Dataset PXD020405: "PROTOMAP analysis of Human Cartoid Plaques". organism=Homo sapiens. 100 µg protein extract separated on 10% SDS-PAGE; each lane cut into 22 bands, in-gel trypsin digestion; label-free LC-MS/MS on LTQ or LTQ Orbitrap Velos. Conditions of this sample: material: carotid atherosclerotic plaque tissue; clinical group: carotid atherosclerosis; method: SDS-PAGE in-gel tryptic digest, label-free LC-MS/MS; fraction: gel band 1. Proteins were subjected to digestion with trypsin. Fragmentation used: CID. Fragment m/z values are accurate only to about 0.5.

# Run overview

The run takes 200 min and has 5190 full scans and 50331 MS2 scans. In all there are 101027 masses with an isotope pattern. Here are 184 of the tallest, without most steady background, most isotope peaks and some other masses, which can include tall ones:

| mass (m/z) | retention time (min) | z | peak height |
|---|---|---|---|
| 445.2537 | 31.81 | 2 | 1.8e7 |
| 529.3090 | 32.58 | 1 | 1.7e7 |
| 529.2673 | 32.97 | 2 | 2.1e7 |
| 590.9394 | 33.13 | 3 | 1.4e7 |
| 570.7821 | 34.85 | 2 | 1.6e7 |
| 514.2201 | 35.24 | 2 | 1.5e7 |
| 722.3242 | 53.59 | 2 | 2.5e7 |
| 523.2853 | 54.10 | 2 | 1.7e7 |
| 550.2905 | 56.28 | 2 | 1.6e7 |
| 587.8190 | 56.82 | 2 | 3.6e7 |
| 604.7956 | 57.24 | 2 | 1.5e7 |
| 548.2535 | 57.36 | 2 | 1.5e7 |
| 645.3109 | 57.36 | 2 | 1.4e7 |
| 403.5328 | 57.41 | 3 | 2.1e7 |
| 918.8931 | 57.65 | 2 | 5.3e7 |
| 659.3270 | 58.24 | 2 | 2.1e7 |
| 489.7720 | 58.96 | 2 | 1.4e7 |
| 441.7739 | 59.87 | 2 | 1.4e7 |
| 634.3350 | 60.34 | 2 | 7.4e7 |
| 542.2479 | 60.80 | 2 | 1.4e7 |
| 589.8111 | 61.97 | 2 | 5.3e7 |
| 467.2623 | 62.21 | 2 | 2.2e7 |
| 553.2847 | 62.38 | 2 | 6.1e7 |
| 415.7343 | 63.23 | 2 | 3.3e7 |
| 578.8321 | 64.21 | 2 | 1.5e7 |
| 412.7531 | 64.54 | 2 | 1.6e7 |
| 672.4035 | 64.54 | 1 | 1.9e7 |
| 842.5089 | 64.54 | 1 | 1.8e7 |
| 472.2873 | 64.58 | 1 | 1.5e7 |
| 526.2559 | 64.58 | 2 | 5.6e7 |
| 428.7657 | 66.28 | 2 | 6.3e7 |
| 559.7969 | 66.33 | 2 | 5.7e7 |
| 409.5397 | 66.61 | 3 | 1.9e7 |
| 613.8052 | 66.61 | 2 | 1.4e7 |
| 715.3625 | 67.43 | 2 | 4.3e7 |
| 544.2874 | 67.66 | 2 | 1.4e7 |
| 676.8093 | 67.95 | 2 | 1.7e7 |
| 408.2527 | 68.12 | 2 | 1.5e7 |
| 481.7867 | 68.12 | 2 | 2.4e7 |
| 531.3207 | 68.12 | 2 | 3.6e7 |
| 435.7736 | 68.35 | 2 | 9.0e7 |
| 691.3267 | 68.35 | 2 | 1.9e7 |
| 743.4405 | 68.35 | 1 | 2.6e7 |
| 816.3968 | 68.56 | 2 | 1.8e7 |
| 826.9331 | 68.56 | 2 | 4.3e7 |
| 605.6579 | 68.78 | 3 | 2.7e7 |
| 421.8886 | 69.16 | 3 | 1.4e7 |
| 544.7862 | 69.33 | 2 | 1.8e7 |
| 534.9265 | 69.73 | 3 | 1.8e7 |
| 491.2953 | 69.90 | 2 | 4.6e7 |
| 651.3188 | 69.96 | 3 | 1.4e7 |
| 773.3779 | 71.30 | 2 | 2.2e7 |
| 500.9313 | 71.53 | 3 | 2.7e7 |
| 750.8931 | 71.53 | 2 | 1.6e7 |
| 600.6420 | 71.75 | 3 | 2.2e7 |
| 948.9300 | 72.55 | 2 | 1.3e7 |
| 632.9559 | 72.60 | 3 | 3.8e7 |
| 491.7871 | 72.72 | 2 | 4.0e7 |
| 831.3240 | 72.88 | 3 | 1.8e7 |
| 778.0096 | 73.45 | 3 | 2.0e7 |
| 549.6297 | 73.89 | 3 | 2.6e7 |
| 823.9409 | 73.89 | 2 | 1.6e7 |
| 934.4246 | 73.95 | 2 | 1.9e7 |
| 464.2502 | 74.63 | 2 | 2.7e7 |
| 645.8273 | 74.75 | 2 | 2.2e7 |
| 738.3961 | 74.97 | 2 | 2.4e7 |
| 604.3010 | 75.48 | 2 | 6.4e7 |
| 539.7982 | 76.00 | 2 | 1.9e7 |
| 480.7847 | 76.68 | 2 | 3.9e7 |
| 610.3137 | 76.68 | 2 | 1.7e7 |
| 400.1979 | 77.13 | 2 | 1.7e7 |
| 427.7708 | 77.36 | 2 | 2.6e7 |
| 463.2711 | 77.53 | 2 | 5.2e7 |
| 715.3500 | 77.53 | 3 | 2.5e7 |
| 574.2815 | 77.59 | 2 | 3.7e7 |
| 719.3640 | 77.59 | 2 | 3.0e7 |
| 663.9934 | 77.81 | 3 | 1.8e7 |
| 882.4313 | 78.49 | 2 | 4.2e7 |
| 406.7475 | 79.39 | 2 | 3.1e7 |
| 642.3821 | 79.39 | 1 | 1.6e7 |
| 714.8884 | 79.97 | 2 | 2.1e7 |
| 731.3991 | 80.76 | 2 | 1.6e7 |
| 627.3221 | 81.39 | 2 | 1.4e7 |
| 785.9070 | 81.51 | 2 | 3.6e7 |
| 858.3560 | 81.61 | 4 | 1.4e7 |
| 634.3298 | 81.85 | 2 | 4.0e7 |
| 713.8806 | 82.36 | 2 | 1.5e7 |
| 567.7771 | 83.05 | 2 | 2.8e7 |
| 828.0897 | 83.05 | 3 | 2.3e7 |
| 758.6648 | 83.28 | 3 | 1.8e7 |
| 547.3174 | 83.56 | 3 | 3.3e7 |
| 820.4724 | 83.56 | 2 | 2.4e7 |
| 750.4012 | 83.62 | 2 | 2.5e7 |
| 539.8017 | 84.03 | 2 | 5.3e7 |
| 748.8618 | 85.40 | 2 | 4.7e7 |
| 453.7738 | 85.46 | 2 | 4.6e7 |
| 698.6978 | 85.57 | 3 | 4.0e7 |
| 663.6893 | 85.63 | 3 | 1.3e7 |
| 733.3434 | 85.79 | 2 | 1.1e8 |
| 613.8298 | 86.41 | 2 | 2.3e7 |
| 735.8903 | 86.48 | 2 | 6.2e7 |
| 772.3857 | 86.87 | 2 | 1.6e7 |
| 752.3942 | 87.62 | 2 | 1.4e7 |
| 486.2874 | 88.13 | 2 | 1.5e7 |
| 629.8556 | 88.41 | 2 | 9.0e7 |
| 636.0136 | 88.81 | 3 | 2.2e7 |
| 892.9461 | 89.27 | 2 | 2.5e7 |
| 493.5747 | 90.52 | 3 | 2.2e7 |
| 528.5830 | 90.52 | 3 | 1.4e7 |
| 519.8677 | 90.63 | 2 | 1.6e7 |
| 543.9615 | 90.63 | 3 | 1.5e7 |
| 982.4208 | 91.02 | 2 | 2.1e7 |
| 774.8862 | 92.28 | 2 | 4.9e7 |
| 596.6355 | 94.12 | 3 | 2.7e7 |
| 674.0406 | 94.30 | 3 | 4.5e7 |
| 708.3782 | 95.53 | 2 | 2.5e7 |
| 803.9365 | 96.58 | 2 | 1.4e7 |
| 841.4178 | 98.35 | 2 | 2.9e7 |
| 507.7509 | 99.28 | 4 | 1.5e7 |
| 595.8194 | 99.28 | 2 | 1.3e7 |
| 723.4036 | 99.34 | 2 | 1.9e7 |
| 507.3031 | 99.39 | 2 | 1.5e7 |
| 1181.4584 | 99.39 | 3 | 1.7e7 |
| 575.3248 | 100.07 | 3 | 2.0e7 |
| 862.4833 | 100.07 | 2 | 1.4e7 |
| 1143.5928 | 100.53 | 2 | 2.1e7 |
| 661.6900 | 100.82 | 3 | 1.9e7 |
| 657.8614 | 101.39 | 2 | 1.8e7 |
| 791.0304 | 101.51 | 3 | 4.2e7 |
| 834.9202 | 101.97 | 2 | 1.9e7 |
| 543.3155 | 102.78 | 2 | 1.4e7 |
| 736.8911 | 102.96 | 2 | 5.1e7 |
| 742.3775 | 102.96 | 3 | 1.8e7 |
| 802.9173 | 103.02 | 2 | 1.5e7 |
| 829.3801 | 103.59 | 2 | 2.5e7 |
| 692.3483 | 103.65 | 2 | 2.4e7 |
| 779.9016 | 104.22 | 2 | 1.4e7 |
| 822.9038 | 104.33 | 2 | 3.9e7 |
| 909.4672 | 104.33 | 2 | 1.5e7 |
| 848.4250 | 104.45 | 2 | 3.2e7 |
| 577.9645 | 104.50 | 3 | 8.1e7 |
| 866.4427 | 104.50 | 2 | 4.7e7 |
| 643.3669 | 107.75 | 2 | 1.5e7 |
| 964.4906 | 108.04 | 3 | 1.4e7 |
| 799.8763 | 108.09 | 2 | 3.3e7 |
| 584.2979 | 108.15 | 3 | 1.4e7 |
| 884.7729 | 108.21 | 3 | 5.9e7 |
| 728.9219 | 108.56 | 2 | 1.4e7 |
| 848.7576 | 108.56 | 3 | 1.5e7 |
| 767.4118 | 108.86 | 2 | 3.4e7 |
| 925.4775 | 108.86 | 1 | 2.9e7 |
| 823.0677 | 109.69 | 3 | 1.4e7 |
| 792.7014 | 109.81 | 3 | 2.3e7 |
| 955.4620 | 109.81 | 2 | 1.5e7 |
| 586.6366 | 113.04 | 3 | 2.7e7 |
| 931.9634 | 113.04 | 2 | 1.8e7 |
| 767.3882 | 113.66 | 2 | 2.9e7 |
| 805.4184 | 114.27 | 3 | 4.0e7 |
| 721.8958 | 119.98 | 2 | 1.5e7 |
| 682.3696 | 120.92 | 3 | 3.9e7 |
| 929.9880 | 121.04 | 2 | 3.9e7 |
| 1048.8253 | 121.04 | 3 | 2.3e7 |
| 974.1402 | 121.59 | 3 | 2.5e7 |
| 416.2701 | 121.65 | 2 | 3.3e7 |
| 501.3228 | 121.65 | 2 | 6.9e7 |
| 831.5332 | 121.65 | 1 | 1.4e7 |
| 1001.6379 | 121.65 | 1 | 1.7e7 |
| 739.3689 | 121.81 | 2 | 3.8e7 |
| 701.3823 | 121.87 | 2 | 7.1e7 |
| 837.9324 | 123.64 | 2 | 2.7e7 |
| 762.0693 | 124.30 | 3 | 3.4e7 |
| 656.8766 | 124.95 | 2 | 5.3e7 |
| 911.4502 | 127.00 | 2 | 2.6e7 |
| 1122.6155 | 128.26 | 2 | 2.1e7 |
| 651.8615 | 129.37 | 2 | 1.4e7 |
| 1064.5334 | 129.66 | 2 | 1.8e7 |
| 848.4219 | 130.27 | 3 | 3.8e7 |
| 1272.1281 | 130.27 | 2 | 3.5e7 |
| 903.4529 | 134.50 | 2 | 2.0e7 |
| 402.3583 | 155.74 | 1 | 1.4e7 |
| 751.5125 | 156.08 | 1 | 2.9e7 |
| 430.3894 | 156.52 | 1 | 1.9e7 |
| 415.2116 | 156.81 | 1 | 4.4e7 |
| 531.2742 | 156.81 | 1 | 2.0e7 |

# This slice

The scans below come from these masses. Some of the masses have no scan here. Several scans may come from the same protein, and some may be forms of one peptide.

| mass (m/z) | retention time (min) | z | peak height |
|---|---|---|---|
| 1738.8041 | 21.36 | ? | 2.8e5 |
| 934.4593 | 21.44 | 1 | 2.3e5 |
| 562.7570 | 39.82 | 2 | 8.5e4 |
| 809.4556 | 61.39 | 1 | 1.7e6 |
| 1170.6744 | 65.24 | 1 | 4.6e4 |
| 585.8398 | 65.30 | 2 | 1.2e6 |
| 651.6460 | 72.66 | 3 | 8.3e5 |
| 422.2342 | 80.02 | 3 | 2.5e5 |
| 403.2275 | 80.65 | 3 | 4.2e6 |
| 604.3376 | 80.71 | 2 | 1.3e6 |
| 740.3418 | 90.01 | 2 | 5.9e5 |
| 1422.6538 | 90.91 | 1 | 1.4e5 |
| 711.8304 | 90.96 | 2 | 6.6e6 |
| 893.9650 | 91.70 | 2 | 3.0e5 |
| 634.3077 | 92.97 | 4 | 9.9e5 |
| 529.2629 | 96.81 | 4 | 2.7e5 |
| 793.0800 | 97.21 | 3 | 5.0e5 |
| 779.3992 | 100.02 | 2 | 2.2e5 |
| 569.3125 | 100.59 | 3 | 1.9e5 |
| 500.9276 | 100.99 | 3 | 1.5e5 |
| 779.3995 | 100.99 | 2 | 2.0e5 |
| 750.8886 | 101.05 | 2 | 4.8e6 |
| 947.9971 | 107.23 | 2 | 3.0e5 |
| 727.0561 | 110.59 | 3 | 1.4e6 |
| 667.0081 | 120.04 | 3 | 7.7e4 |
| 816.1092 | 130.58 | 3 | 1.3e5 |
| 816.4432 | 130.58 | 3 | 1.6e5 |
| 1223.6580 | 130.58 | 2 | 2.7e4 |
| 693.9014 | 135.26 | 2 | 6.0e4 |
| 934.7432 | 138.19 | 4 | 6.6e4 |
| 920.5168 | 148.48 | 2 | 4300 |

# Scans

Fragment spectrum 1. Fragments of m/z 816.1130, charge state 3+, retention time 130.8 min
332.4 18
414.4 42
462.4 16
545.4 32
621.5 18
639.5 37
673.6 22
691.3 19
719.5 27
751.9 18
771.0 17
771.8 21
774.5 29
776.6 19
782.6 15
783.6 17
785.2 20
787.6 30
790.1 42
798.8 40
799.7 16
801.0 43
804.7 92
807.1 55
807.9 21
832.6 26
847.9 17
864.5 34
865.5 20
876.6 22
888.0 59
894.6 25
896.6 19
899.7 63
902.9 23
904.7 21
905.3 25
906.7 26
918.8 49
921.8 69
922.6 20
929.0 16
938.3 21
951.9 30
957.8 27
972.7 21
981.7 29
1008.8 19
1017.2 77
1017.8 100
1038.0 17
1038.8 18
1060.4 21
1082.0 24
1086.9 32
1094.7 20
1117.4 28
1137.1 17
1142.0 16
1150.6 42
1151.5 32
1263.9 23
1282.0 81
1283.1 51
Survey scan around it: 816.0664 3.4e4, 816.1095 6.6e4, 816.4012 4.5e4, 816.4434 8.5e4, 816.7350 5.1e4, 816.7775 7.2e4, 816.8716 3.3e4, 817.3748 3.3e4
Peak assignments: 414.4 (y4) | 545.4 (y5 +M) | 673.6 (y6 +Q) | 957.8 (y9 +GNL) | 1086.9 (y10 +E) | 771.0 (y15^2+) | 904.7 (y18^2+ +PGI) | 639.5 (b8) | 906.7 (b11 +PGI) | 888.0 (b20^2+) | 951.9 (b21^2+ +Q) | 1017.2 (b22^2+ +M) | 1150.6 (b25^2+ +PGI) | 621.5 (b8-H2O)
ID: GPTVGGGLPGIGVQGLEGNLQMPGIK 90%

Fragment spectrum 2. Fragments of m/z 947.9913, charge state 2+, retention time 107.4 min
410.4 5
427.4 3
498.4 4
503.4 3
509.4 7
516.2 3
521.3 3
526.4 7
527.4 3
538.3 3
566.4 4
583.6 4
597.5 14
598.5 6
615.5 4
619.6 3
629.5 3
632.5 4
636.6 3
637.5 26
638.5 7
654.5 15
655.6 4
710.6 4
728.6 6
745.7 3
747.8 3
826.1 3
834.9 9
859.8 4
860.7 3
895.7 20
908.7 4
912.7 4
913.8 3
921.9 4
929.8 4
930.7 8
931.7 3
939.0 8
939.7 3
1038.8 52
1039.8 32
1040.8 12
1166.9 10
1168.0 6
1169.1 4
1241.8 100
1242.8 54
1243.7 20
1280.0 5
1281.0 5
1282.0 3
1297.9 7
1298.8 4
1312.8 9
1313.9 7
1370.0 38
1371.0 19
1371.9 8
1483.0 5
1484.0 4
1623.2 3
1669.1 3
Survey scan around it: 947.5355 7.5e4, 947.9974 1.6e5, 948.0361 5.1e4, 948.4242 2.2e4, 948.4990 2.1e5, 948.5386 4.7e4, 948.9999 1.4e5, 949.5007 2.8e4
Peak assignments: 503.4 (y5) | 632.5 (y6 +E) | 745.7 (y7 +I) | 1241.8 (y11) | 1312.8 (y12 +A) | 1370.0 (y13 +G) | 1483.0 (y14 +L) | 834.9 (y16^2+ +AN) | 526.4 (b5) | 654.5 (b7 +GA) | 615.5 (y6-NH3) | 728.6 (y7-NH3) | 509.4 (b5-NH3) | 566.4 (b6-NH3) | 636.6 (b7-H2O) | 637.5 (b7-NH3) | 498.4 (a5) | 939.0 (parent-H2O^2+) | 527.4 (b5 iso1) | 638.5 (b7-NH3 iso1) | 655.6 (b7 iso1) | 1242.8 (y11 iso1) | 1313.9 (y12 iso1) | 1371.0 (y13 iso1) | 1484.0 (y14 iso1)
ID: VQANLGAPD[+57.0215]INIEGLDAK 35%

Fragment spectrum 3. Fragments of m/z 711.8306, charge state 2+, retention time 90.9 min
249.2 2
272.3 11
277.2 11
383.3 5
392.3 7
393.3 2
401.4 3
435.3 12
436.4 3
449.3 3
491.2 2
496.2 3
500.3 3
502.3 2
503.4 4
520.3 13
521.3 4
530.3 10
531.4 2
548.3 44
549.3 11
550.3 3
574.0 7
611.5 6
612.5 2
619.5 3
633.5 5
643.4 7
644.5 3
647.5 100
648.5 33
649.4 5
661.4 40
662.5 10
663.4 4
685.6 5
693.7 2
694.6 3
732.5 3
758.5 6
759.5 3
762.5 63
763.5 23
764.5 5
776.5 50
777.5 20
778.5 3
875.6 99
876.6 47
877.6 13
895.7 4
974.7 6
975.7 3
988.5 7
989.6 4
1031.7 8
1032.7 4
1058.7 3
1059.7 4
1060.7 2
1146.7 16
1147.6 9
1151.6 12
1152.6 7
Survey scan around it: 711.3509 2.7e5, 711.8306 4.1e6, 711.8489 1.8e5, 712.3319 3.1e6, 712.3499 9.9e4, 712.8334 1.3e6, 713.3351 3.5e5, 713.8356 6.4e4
Peak assignments: 272.3 (y2 +PR) | 435.3 (y3 +Y) | 647.5 (y5 +PD) | 762.5 (y6 +D) | 875.6 (y7 +L) | 974.7 (y8 +V) | 1031.7 (y9 +G) | 1146.7 (y10 +D) | 574.0 (y10^2+) | 277.2 (b2 +FE) | 392.3 (b3 +D) | 449.3 (b4 +G) | 548.3 (b5 +V) | 661.4 (b6 +L) | 776.5 (b7 +D) | 988.5 (b9 +PD) | 1151.6 (b10 +Y) | 530.3 (b5-H2O) | 643.4 (b6-H2O) | 758.5 (b7-H2O) | 249.2 (a2) | 520.3 (a5) | 393.3 (b3 iso1) | 436.4 (y3 iso1) | 549.3 (b5 iso1) | 644.5 (b6-H2O iso1) | 648.5 (y5 iso1) | 662.5 (b6 iso1) | 759.5 (b7-H2O iso1) | 763.5 (y6 iso1) | 777.5 (b7 iso1) | 876.6 (y7 iso1) | 975.7 (y8 iso1) | 989.6 (b9 iso1) | 1032.7 (y9 iso1) | 1147.6 (y10 iso1) | 1152.6 (b10 iso1)
ID: FEDGVLDPDYPR 99%

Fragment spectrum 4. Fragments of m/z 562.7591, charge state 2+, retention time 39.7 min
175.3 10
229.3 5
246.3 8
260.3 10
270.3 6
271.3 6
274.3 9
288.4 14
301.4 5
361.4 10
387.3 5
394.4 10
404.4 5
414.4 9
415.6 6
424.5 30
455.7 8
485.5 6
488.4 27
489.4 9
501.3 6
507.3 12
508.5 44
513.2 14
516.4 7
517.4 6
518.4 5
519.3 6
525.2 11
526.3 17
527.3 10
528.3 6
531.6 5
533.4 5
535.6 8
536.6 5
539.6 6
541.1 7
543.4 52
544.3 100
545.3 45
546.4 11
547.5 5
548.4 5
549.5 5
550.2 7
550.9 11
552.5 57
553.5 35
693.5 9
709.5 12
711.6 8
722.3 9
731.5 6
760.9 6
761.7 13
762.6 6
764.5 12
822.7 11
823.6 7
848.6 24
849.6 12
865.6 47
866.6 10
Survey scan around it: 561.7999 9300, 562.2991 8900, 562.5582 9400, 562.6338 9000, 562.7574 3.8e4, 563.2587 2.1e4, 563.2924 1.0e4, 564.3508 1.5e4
Peak assignments: 394.4 (y3 +SC[+57.0215]K) | 507.3 (y4 +L) | 693.5 (y5 +E[+57.0215]) | 764.5 (y6 +A) | 865.6 (y7 +T) | 260.3 (b2 +VC[+57.0215]) | 361.4 (b3 +T) | 731.5 (b6 +AE[+57.0215]L) | 848.6 (y7-NH3) | 414.4 (b4-H2O) | 849.6 (y7-NH3 iso1) | 866.6 (y7 iso1)
ID: VC[+57.0215]TAE[+57.0215]LSC[+57.0215]K 90%

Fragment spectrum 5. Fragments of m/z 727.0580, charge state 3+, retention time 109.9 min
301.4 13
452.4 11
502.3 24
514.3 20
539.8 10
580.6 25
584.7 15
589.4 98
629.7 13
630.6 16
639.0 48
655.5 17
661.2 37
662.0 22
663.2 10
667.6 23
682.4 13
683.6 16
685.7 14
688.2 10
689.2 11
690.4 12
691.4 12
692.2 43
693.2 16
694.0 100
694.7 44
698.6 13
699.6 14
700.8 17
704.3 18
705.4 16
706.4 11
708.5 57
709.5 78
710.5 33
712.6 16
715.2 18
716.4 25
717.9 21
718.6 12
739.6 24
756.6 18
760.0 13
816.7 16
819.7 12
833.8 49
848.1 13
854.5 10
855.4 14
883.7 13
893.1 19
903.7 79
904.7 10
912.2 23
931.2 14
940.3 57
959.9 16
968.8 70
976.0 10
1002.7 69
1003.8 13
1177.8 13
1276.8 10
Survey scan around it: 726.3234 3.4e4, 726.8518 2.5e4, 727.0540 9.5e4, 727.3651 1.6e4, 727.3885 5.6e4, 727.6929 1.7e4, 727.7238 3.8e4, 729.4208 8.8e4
Peak assignments: 584.7 (y5) | 756.6 (y6 +D[+57.0215]) | 903.7 (y7 +F) | 452.4 (y7^2+) | 1002.7 (y8 +V) | 833.8 (y14^2+) | 514.3 (b5) | 739.6 (b7 +PQ) | 539.8 (b10^2+ +PQN) | 1177.8 (b11 +V) | 589.4 (b11^2+) | 1276.8 (b12 +V) | 639.0 (b12^2+) | 848.1 (b15^2+ +FD[+57.0215]V) | 912.2 (b16^2+ +Q) | 968.8 (b17^2+ +I) | 580.6 (b11-H2O^2+) | 904.7 (y7 iso1) | 1003.8 (y8 iso1)
ID: VVNNSPQPQNVVFD[+57.0215]VQIPK 35%

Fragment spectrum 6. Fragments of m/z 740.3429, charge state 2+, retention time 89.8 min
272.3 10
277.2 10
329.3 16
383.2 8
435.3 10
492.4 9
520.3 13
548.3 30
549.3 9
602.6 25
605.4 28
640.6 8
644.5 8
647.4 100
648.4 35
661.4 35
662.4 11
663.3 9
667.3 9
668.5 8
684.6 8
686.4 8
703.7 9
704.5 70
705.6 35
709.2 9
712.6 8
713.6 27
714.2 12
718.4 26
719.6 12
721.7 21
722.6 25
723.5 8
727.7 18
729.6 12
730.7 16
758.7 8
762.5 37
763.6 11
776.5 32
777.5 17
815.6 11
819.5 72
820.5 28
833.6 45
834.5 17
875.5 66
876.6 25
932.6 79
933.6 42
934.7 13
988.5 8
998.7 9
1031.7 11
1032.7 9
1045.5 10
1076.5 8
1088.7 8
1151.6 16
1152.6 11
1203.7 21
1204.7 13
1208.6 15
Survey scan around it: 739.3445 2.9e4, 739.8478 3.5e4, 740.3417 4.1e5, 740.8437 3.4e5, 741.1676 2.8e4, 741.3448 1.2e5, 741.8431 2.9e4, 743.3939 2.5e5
Peak assignments: 272.3 (y2 +PR) | 435.3 (y3 +Y) | 704.5 (y5 +PD[+57.0215]) | 819.5 (y6 +D) | 932.6 (y7 +L) | 1031.7 (y8 +V) | 1088.7 (y9 +G) | 1203.7 (y10 +D) | 602.6 (y10^2+) | 277.2 (b2 +FE) | 548.3 (b5 +DGV) | 661.4 (b6 +L) | 776.5 (b7 +D) | 1045.5 (b9 +PD[+57.0215]) | 1208.6 (b10 +Y) | 686.4 (y5-H2O) | 644.5 (b6-NH3) | 549.3 (b5 iso1) | 662.4 (b6 iso1) | 705.6 (y5 iso1) | 777.5 (b7 iso1) | 820.5 (y6 iso1) | 933.6 (y7 iso1) | 1032.7 (y8 iso1) | 1204.7 (y10 iso1)
ID: FEDGVLDPD[+57.0215]YPR 40%; FEDGVLD[+57.0215]PDYPR 30%
Positional isomers that this scan does not fully resolve.

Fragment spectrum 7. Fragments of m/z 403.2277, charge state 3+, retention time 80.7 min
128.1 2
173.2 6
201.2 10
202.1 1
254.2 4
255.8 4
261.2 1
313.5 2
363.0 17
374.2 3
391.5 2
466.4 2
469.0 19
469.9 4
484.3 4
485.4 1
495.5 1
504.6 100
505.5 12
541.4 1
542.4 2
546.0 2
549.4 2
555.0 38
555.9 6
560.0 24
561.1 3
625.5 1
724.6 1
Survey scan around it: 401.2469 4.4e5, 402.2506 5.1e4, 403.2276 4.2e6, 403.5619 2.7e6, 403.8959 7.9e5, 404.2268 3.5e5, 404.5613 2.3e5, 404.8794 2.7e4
Peak assignments: 255.8 (y4^2+) | 363.0 (y6^2+ +VD) | 469.0 (y8^2+ +PD) | 504.6 (y9^2+ +A) | 555.0 (y10^2+ +T) | 201.2 (b2 +VT) | 484.3 (b5 +APD) | 254.2 (b3-H2O) | 173.2 (a2) | 485.4 (b5 iso1)
ID: VTAPDVDLHLK 99%

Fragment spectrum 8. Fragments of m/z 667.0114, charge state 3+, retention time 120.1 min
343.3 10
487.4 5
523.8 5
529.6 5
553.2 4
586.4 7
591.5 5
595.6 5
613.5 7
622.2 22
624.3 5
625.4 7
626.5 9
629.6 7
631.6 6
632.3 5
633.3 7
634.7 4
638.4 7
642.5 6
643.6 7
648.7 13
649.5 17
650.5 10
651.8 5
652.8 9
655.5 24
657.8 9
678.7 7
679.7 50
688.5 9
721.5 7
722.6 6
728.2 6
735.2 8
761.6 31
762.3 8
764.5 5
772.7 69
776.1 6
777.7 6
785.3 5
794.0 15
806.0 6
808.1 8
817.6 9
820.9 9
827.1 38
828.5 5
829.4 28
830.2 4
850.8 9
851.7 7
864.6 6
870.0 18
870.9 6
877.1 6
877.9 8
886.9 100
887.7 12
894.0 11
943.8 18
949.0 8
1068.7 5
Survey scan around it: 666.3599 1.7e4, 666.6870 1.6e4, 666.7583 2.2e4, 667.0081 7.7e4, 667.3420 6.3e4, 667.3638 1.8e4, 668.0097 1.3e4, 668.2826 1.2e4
Peak assignments: 622.2 (y11^2+) | 679.7 (y12^2+ +D) | 772.7 (y13^2+ +E[+57.0215]) | 829.4 (y14^2+ +L) | 886.9 (y15^2+ +D) | 943.8 (y16^2+ +N) | 343.3 (b3 +LND) | 828.5 (b7) | 820.9 (b14^2+) | 624.3 (b5-H2O)
ID: LNDLE[+57.0215]DALQQAKEDLAR 80%; LNDLED[+57.0215]ALQQAKEDLAR 5%
Positional isomers that this scan does not fully resolve.

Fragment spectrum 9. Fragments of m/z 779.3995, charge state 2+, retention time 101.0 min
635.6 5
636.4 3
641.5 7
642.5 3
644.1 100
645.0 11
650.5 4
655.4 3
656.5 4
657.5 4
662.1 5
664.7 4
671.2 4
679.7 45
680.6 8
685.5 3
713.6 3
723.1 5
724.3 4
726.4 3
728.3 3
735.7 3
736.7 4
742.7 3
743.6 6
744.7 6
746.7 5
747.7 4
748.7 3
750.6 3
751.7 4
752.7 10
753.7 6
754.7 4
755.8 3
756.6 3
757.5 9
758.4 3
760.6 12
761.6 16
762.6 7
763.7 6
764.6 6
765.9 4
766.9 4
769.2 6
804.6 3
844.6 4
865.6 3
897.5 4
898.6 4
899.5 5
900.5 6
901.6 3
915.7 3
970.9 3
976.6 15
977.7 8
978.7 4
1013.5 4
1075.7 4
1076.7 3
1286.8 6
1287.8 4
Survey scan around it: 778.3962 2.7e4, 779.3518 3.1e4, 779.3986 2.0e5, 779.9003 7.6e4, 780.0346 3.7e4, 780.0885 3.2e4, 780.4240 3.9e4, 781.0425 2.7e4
Peak assignments: 976.6 (y8) | 644.1 (y11^2+ +PNV) | 679.7 (y12^2+ +A) | 977.7 (y8 iso1)
ID: ISAPNVD[+57.0215]FNLEGPK 85%

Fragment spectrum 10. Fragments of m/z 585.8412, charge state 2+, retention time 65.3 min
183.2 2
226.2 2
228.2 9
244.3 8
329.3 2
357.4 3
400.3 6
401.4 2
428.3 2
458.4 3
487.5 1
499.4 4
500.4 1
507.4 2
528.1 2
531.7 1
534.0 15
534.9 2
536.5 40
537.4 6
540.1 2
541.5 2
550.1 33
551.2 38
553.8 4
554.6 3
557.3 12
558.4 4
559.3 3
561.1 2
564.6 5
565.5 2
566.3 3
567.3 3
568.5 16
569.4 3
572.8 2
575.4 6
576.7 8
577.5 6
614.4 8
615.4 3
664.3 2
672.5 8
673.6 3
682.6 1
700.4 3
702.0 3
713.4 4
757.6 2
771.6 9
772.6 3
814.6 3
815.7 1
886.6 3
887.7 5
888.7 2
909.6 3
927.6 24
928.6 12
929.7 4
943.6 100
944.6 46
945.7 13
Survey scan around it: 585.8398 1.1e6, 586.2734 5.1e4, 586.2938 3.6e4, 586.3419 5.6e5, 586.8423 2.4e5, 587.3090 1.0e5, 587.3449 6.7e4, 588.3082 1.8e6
Peak assignments: 244.3 (y2 +PK) | 357.4 (y3 +L) | 458.4 (y4 +T) | 557.3 (y5 +V) | 672.5 (y6 +D) | 771.6 (y7 +V) | 886.6 (y8 +D) | 943.6 (y9 +G) | 536.5 (y10^2+ +K) | 228.2 (b2 +VK) | 400.3 (b4 +GD) | 499.4 (b5 +V) | 614.4 (b6 +D) | 713.4 (b7 +V) | 814.6 (b8 +T) | 927.6 (b9 +L) | 909.6 (b9-H2O) | 401.4 (b4 iso1) | 500.4 (b5 iso1) | 558.4 (y5 iso1) | 615.4 (b6 iso1) | 673.6 (y6 iso1) | 772.6 (y7 iso1) | 815.7 (b8 iso1) | 928.6 (b9 iso1) | 944.6 (y9 iso1)
ID: VKGDVDVTLPK 95%

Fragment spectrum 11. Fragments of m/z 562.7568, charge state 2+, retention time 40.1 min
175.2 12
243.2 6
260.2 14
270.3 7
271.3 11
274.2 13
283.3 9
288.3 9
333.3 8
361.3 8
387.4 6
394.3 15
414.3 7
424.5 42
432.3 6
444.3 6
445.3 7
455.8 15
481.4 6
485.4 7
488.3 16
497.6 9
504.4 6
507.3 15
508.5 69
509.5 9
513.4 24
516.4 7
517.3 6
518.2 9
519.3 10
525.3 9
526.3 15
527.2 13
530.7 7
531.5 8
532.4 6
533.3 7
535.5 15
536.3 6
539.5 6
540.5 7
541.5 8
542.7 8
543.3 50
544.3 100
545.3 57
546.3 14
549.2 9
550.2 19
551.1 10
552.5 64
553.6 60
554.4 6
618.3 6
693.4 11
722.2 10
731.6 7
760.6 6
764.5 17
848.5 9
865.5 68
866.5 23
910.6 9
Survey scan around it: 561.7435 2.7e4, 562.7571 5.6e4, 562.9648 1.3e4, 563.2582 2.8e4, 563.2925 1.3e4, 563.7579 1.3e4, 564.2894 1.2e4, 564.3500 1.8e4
The same precursor as scan 4 and at about the same time. Recurring here: that scan's b2, b3, y3, y4, y5, y6 and y7.
Peak assignments: 394.3 (y3 +SC[+57.0215]K) | 507.3 (y4 +L) | 693.4 (y5 +E[+57.0215]) | 764.5 (y6 +A) | 865.5 (y7 +T) | 513.4 (y8^2+ +C[+57.0215]) | 260.2 (b2 +VC[+57.0215]) | 361.3 (b3 +T) | 432.3 (b4 +A) | 618.3 (b5 +E[+57.0215]) | 848.5 (y7-NH3) | 424.5 (y7-H2O^2+) | 243.2 (b2-NH3) | 414.3 (b4-H2O) | 333.3 (a3) | 866.5 (y7 iso1)
ID: VC[+57.0215]TAE[+57.0215]LSC[+57.0215]K 90%

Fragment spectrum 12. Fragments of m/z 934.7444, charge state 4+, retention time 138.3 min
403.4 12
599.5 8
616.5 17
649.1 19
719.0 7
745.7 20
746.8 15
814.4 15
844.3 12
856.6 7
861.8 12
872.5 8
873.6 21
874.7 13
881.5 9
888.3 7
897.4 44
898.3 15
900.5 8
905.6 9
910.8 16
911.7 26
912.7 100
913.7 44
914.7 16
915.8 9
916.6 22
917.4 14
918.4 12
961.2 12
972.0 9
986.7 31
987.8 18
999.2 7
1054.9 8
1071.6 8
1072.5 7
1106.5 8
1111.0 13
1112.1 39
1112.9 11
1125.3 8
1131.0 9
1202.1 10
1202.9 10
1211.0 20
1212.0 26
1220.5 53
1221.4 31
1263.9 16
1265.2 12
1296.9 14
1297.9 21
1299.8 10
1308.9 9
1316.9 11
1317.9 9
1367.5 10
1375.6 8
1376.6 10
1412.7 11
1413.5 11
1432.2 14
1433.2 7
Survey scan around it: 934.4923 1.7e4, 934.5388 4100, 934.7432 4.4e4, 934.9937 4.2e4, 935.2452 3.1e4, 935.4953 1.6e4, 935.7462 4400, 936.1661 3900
Peak assignments: 403.4 (y4) | 616.5 (y6 +NV) | 745.7 (y7 +E) | 873.6 (y8 +Q) | 986.7 (y9 +I) | 1071.6 (y21^2+) | 1220.5 (y24^2+ +PVT) | 1263.9 (y25^2+ +S) | 1412.7 (y28^2+ +PEA) | 814.4 (b7) | 1054.9 (b21^2+) | 599.5 (y6-NH3) | 856.6 (y8-NH3) | 1297.9 (b12 or y12-H2O) | 874.7 (y8 iso1) | 987.8 (y9 iso1)
ID: VVER[+0.9840]EEAVPEASPVTQAGASVITVETVIQENVGAQK 15%; VVEREEAVPEASPVTQ[+0.9840]AGASVITVETVIQENVGAQK 15%; VVEREEAVPEASPVTQAGASVITVETVIQENVGAQK selected as M+1 5%

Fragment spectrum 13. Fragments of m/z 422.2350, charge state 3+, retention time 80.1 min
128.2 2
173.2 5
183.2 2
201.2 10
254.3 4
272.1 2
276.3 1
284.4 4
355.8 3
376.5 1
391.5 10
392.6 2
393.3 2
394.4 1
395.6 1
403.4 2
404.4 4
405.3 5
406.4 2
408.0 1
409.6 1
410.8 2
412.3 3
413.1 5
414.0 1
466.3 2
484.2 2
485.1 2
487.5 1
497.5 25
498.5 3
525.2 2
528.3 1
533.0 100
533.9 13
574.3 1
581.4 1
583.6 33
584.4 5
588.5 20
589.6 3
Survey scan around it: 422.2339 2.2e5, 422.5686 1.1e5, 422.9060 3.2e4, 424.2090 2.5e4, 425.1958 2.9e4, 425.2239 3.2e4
Against scan 7, the neutral mass is about 57.02 Da heavier. Shared peaks include that scan's b2. Moved by the same mass, divided by the ion's charge: scan 7's y6^2+ to 391.5, y8^2+ to 497.5, y9^2+ to 533.0, y10^2+ to 583.6.
Peak assignments: 391.5 (y6^2+) | 497.5 (y8^2+ +PD) | 533.0 (y9^2+ +A) | 583.6 (y10^2+ +T) | 201.2 (b2 +VT) | 254.3 (b3-H2O) | 173.2 (a2)
ID: VTAPDVDLH[+57.0215]LK 55%; VTAPDVD[+57.0215]LHLK 15%
Positional isomers that this scan does not fully resolve.

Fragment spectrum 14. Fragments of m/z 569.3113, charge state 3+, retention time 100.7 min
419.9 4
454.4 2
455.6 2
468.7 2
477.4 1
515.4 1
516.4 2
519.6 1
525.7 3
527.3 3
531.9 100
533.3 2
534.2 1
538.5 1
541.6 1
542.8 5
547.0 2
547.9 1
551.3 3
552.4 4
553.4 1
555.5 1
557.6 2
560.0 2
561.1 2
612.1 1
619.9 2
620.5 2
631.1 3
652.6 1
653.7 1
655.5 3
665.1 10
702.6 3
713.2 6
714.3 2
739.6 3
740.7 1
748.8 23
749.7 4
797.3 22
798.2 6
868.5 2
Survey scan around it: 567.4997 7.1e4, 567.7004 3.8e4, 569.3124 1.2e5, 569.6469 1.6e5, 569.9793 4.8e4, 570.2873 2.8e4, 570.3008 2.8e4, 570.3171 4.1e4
Peak assignments: 419.9 (y7^2+) | 655.5 (y12^2+) | 713.2 (y13^2+ +D) | 748.8 (y14^2+ +A) | 797.3 (y15^2+ +P) | 531.9 (y15^3+) | 551.3 (b6-H2O)
ID: IPADATALDVSHNLLR 99%

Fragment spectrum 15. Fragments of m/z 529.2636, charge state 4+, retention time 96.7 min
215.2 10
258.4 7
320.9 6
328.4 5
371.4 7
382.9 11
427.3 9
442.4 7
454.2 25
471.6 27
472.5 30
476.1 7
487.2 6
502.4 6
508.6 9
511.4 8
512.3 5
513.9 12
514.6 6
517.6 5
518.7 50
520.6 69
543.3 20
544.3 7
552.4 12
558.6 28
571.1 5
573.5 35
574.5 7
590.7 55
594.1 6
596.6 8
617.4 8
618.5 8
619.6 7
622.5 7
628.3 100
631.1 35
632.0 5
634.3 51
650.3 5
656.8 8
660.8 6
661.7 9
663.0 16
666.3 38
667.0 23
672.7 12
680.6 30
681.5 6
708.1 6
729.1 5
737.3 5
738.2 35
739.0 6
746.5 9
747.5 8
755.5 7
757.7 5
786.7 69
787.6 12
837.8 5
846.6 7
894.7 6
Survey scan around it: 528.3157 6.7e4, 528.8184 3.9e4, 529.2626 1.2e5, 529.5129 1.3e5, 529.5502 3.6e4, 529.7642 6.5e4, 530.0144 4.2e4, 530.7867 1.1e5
Peak assignments: 454.2 (y3 +H[+57.0215]LK) | 573.5 (y9^2+) | 382.9 (y9^3+) | 631.1 (y10^2+ +D) | 786.7 (y13^2+ +PDV) | 558.6 (y14^3+ +T) | 596.6 (y15^3+ +N) | 634.3 (y16^3+ +I) | 672.7 (y17^3+ +D) | 215.2 (b2 +VD) | 328.4 (b3 +I) | 442.4 (b4 +N) | 543.3 (b5 +T) | 680.6 (y11^2+ or b13^2+) | 738.2 (y12^2+ or b14^2+) | 544.3 (b5 iso1)
ID: VDINTPDVDVHGPDWH[+57.0215]LK 45%; VDINTPDVD[+57.0215]VHGPDWHLK 10%; VDINTPDVDVH[+57.0215]GPDWHLK 5%
Positional isomers that this scan does not fully resolve.

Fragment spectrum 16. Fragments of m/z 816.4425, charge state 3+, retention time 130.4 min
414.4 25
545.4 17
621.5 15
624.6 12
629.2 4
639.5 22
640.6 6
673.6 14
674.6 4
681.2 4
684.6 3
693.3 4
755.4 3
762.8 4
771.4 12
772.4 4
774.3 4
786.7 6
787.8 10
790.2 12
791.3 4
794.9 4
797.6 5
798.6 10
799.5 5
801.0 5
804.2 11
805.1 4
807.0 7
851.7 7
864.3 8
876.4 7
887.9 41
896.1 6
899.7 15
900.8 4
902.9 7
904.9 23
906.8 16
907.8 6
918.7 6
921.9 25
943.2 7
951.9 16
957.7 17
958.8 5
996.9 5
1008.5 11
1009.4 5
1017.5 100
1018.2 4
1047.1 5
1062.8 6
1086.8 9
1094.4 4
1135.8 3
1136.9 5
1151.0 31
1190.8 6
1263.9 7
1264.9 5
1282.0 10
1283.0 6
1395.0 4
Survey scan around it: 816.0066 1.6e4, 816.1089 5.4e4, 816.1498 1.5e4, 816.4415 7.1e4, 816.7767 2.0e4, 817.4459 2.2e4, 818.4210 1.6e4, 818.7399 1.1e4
Compared with scan 1, the neutral mass is about 0.99 Da heavier. The peaks in common include scan 1's b25^2+, y4, y5, y6, y9, y10, y15^2+ and y18^2+.
Peak assignments: 414.4 (y4) | 545.4 (y5 +M) | 673.6 (y6 +Q) | 786.7 (y7 +L) | 957.7 (y9 +GN) | 1086.8 (y10 +E) | 771.4 (y15^2+) | 904.9 (y18^2+ +PGI) | 639.5 (b8) | 906.8 (b11 +PGI) | 1062.8 (b13 +GV) | 887.9 (b20^2+) | 1017.5 (b22^2+ +QM) | 1151.0 (b25^2+ +PGI) | 684.6 (y13-H2O^2+) | 621.5 (b8-H2O) | 943.2 (b21-H2O^2+) | 640.6 (b8 iso1) | 674.6 (y6 iso1) | 907.8 (b11 iso1) | 958.8 (y9 iso1)
ID: GPTVGGGLPGIGVQ[+0.9840]GLEGNLQMPGIK 80%; GPTVGGGLPGIGVQGLEGN[+0.9840]LQMPGIK 5%
Positional isomers that this scan does not fully resolve.

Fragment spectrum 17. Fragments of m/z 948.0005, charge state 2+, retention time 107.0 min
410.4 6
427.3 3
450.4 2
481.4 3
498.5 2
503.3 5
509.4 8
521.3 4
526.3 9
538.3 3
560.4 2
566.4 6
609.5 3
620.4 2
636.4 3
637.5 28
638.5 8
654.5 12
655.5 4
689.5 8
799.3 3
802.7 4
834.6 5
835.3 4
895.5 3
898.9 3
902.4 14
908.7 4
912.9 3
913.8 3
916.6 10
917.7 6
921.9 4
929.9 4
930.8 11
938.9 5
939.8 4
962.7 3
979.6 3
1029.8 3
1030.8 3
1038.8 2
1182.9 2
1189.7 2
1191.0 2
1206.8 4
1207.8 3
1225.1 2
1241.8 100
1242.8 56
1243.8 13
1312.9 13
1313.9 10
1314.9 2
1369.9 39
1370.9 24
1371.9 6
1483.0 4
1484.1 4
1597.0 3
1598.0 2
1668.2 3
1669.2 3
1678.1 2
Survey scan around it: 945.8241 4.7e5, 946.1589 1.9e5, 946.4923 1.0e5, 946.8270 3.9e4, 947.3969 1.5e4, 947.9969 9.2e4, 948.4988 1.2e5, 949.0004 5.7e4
Peak assignments: 503.3 (y4) | 560.4 (y5 +G) | 689.5 (y6 +E) | 802.7 (y7 +I) | 916.6 (y8 +N) | 1029.8 (y9 +I) | 1241.8 (y11 +PD) | 1312.9 (y12 +A) | 1369.9 (y13 +G) | 1483.0 (y14 +L) | 1597.0 (y15 +N) | 834.6 (y16^2+ +A) | 526.3 (b5) | 654.5 (b7 +GA) | 979.6 (b10 +PDI) | 1206.8 (b12 +NI) | 1678.1 (b16) | 509.4 (b5-NH3) | 566.4 (b6-NH3) | 636.4 (b7-H2O) | 637.5 (b7-NH3) | 962.7 (b10-NH3) | 1189.7 (b12-NH3) | 498.5 (a5) | 638.5 (b7-NH3 iso1) | 655.5 (b7 iso1) | 917.7 (y8 iso1) | 1207.8 (b12 iso1) | 1242.8 (y11 iso1) | 1313.9 (y12 iso1) | 1370.9 (y13 iso1) | 1484.1 (y14 iso1) | 1598.0 (y15 iso1)
ID: VQANLGAPDINIEGLD[+57.0215]AK 50%; VQANLGAPDINIE[+57.0215]GLDAK 20%
Positional isomers that this scan does not fully resolve.

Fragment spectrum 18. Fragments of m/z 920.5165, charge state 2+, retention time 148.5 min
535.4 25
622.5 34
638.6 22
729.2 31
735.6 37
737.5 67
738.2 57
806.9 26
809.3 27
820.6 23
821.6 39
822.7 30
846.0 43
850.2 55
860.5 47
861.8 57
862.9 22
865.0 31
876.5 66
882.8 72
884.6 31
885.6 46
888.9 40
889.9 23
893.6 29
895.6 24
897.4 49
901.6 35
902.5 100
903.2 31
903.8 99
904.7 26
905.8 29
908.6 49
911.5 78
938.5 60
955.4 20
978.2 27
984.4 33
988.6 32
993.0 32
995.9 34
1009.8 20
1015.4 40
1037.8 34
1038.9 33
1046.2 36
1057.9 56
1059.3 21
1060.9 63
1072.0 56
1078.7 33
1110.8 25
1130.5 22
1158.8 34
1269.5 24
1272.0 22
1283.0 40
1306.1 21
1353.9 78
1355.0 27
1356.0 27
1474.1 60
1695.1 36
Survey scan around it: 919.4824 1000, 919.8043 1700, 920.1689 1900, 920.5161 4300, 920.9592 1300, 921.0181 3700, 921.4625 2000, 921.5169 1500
Peak assignments: 885.6 (y8) | 1057.9 (y10 +GD) | 1158.8 (y11 +T) | 1306.1 (y12 +F) | 1474.1 (y14 +PA) | 737.5 (y14^2+) | 821.6 (y16^2+ +PA) | 850.2 (y17^2+ +G) | 535.4 (b6) | 955.4 (b10) | 1353.9 (b14) | 911.5 (parent-H2O^2+) | 1355.0 (b14 iso1)
ID: [+27.9949]-IGPAPAFTGDTIALNIIK 35%

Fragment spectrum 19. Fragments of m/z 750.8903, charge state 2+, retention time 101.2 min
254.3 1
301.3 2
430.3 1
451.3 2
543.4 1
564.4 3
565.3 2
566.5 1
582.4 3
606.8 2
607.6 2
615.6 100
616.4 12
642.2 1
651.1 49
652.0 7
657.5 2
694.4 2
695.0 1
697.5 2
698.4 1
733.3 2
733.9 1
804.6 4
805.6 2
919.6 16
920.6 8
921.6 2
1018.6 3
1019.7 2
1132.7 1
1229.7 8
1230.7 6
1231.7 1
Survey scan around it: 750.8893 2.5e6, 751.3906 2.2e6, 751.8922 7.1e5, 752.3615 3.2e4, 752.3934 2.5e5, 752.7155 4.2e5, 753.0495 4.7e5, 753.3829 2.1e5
Against scan 9, this peptide measures about 57.02 Da lighter. Shifted by that mass, divided by the ion's charge: scan 9's y8 to 919.6, y11^2+ to 615.6, y12^2+ to 651.1.
Peak assignments: 301.3 (y3 +GPK) | 430.3 (y4 +E) | 543.4 (y5 +L) | 657.5 (y6 +N) | 804.6 (y7 +F) | 919.6 (y8 +D) | 1018.6 (y9 +V) | 1229.7 (y11 +PN) | 615.6 (y11^2+) | 651.1 (y12^2+ +A) | 694.4 (y13^2+ +S) | 582.4 (b6) | 697.5 (b7 +D) | 564.4 (b6-H2O) | 805.6 (y7 iso1) | 920.6 (y8 iso1) | 1019.7 (y9 iso1) | 1230.7 (y11 iso1)
ID: ISAPNVDFNLEGPK 99%

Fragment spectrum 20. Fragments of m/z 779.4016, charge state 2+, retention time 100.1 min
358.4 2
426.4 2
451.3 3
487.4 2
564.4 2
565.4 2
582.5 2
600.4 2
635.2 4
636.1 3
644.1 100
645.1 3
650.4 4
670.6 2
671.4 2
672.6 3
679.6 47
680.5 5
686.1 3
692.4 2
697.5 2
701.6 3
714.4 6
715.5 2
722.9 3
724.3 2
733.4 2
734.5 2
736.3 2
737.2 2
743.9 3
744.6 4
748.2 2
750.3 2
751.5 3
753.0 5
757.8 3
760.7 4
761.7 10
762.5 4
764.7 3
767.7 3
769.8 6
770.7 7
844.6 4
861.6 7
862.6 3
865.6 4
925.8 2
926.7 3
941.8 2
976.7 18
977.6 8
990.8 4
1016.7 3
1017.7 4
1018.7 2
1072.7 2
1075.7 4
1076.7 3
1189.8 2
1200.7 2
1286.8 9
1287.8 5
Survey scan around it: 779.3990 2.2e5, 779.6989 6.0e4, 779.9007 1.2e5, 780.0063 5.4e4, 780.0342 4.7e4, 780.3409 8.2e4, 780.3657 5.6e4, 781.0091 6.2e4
Peak assignments: no assignments
ID: unknown

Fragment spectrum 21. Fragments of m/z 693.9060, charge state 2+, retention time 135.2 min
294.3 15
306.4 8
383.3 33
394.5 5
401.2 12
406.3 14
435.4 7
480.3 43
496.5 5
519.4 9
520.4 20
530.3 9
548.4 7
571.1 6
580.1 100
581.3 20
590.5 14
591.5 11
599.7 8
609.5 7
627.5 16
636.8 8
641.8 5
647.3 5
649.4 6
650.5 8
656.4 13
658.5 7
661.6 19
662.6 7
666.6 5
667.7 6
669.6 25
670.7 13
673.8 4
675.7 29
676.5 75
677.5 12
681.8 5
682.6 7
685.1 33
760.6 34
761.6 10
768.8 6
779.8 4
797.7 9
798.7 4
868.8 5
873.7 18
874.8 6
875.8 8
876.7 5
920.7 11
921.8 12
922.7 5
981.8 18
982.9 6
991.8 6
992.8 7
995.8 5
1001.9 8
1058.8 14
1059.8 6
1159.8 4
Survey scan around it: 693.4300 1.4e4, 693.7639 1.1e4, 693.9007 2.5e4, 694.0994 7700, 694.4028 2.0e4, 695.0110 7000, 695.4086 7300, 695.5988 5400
Peak assignments: 406.3 (y4) | 519.4 (y5 +L) | 590.5 (y6 +A) | 661.6 (y7 +A) | 760.6 (y8 +V) | 873.7 (y9 +I) | 1001.9 (y10 +Q) | 1058.8 (y11 +G) | 1159.8 (y12 +T) | 627.5 (b7) | 797.7 (b9 +VA) | 868.8 (b10 +A) | 981.8 (b11 +L) | 496.5 (b6-H2O) | 609.5 (b7-H2O) | 685.1 (parent-H2O^2+) | 662.6 (y7 iso1) | 761.6 (y8 iso1) | 798.7 (b9 iso1) | 874.8 (y9 iso1) | 982.9 (b11 iso1) | 1059.8 (y11 iso1)
ID: GGLTGQIVAALSTAK 99%

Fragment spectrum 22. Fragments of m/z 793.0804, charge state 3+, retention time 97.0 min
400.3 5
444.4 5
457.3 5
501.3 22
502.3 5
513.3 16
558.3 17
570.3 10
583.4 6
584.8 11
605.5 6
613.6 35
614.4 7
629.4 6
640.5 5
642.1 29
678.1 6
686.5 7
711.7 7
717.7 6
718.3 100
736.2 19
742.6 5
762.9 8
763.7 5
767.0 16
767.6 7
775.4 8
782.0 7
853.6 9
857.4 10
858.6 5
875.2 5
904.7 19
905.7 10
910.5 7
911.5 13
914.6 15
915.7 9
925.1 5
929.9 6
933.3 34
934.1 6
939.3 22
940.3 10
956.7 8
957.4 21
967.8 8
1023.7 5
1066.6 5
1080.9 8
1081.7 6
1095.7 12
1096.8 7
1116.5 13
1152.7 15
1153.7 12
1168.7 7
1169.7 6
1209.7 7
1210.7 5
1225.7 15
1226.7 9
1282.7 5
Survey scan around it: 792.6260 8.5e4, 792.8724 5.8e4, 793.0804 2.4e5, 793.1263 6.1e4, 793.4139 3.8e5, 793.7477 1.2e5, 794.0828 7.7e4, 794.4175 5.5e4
Peak assignments: 444.4 (y4) | 501.3 (y5 +G) | 629.4 (y6 +Q) | 742.6 (y7 +L) | 857.4 (y8 +D) | 1168.7 (y11 +PDV) | 584.8 (y11^2+) | 1225.7 (y12 +G) | 613.6 (y12^2+) | 678.1 (y13^2+ +E) | 762.9 (y15^2+ +GL) | 904.7 (y18^2+ +PSV) | 570.3 (b5) | 853.6 (b8 +PSV) | 910.5 (b9 +G) | 1023.7 (b10 +L) | 1152.7 (b11 +E) | 1209.7 (b12 +G) | 605.5 (b12^2+) | 875.2 (b17^2+) | 939.3 (b18^2+ +Q) | 967.8 (b19^2+ +G) | 1116.5 (b22^2+ +PEA) | 502.3 (y5 iso1) | 858.6 (y8 iso1) | 1153.7 (b11 iso1) | 1169.7 (y11 iso1) | 1210.7 (b12 iso1) | 1226.7 (y12 iso1)
ID: IKGD[+57.0215]VPSVGLEGPDVDLQGPEAK 45%; [+57.0215]-IKGDVPSVGLEGPDVDLQGPEAK 15%; IK[+57.0215]GDVPSVGLEGPDVDLQGPEAK 5%
Positional isomers that this scan does not fully resolve.

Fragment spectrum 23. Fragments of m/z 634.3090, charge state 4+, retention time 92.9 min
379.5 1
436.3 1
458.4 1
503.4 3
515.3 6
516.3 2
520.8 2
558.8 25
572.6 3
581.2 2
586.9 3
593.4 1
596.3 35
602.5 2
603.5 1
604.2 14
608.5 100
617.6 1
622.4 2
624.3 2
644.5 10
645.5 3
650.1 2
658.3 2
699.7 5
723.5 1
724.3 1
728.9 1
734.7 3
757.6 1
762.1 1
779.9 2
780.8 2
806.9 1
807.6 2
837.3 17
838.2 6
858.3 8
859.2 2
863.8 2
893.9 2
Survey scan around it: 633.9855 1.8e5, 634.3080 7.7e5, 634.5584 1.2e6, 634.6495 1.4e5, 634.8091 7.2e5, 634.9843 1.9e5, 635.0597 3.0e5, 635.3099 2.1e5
Peak assignments: 515.3 (y5) | 644.5 (y6 +E) | 608.5 (y16^3+) | 503.4 (b9^2+) | 516.3 (y5 iso1) | 645.5 (y6 iso1)
ID: VEAPSLDVH[+57.0215]MDSPDINIEGPDVK 10%; VEAPSLD[+57.0215]VHMDSPDINIEGPDVK 10%; VE[+57.0215]APSLDVHMDSPDINIEGPDVK 5%; [+57.0215]-VEAPSLDVHMDSPDINIEGPDVK 5%
Positional isomers that this scan does not fully resolve.

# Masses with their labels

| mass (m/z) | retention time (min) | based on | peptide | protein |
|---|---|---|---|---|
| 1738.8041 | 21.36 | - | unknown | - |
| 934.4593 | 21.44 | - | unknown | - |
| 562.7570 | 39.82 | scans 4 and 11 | VC[+57.0215]TAE[+57.0215]LSC[+57.0215]K | PRG4 |
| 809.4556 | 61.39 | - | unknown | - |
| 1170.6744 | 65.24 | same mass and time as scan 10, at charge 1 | VKGDVDVTLPK | AHNAK |
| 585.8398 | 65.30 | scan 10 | VKGDVDVTLPK | AHNAK |
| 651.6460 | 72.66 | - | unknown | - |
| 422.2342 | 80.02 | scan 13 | VTAPDVDLH[+57.0215]LK (uncertain) | AHNAK, if the peptide is right |
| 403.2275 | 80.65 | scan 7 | VTAPDVDLHLK | AHNAK |
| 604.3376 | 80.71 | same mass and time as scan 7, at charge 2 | VTAPDVDLHLK | AHNAK |
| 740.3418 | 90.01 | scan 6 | FEDGVLDPD[+57.0215]YPR (only a guess) | VTN, if the peptide is right |
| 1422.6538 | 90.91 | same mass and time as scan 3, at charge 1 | FEDGVLDPDYPR | VTN |
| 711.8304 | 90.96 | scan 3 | FEDGVLDPDYPR | VTN |
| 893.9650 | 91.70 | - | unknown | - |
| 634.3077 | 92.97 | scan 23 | VEAPSLDVH[+57.0215]MDSPDINIEGPDVK (only a guess) | AHNAK, if the peptide is right |
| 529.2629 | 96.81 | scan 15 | VDINTPDVDVHGPDWH[+57.0215]LK (only a guess) | AHNAK, if the peptide is right |
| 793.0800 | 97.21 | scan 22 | IKGD[+57.0215]VPSVGLEGPDVDLQGPEAK (only a guess) | AHNAK, if the peptide is right |
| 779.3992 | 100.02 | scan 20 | unknown | - |
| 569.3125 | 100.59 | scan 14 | IPADATALDVSHNLLR | PKD1 |
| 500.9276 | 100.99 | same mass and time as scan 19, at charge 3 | ISAPNVDFNLEGPK | AHNAK |
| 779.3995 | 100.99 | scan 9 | ISAPNVD[+57.0215]FNLEGPK | AHNAK |
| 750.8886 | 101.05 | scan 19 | ISAPNVDFNLEGPK | AHNAK |
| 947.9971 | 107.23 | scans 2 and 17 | VQANLGAPDINIEGLD[+57.0215]AK (uncertain) | AHNAK, if the peptide is right |
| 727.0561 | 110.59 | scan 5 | VVNNSPQPQNVVFD[+57.0215]VQIPK (only a guess) | ITIH2, if the peptide is right |
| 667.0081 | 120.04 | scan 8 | LNDLE[+57.0215]DALQQAKEDLAR (site uncertain) | KRT1 (or a close relative), a contaminant |
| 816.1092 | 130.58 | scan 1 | GPTVGGGLPGIGVQGLEGNLQMPGIK | AHNAK |
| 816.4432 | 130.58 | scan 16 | GPTVGGGLPGIGVQ[+0.9840]GLEGNLQMPGIK (site uncertain) | AHNAK |
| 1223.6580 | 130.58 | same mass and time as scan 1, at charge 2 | GPTVGGGLPGIGVQGLEGNLQMPGIK | AHNAK |
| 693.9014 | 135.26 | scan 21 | GGLTGQIVAALSTAK | PRG4 |
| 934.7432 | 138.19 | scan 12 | VVER[+0.9840]EEAVPEASPVTQAGASVITVETVIQENVGAQK (only a guess) | EPB41L2, if the peptide is right |
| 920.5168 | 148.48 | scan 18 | [+27.9949]-IGPAPAFTGDTIALNIIK (only a guess) | FBLN2, if the peptide is right |

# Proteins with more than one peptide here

- Scans 1, 7, 9, 10, 16 and 19: 4 peptides of Neuroblast differentiation-associated protein AHNAK (AHNAK, Q09666). These scans cover residues 4735-4745, 4916-4926, 5447-5460 and 5473-5498 of its 5890 residues. Scans 2, 13, 15, 17, 22 and 23 may belong here too.
- Scans 4, 11 and 21: 2 peptides of Proteoglycan 4 (PRG4, Q92954). These scans cover residues 63-71 and 1237-1251 of its 1404 residues.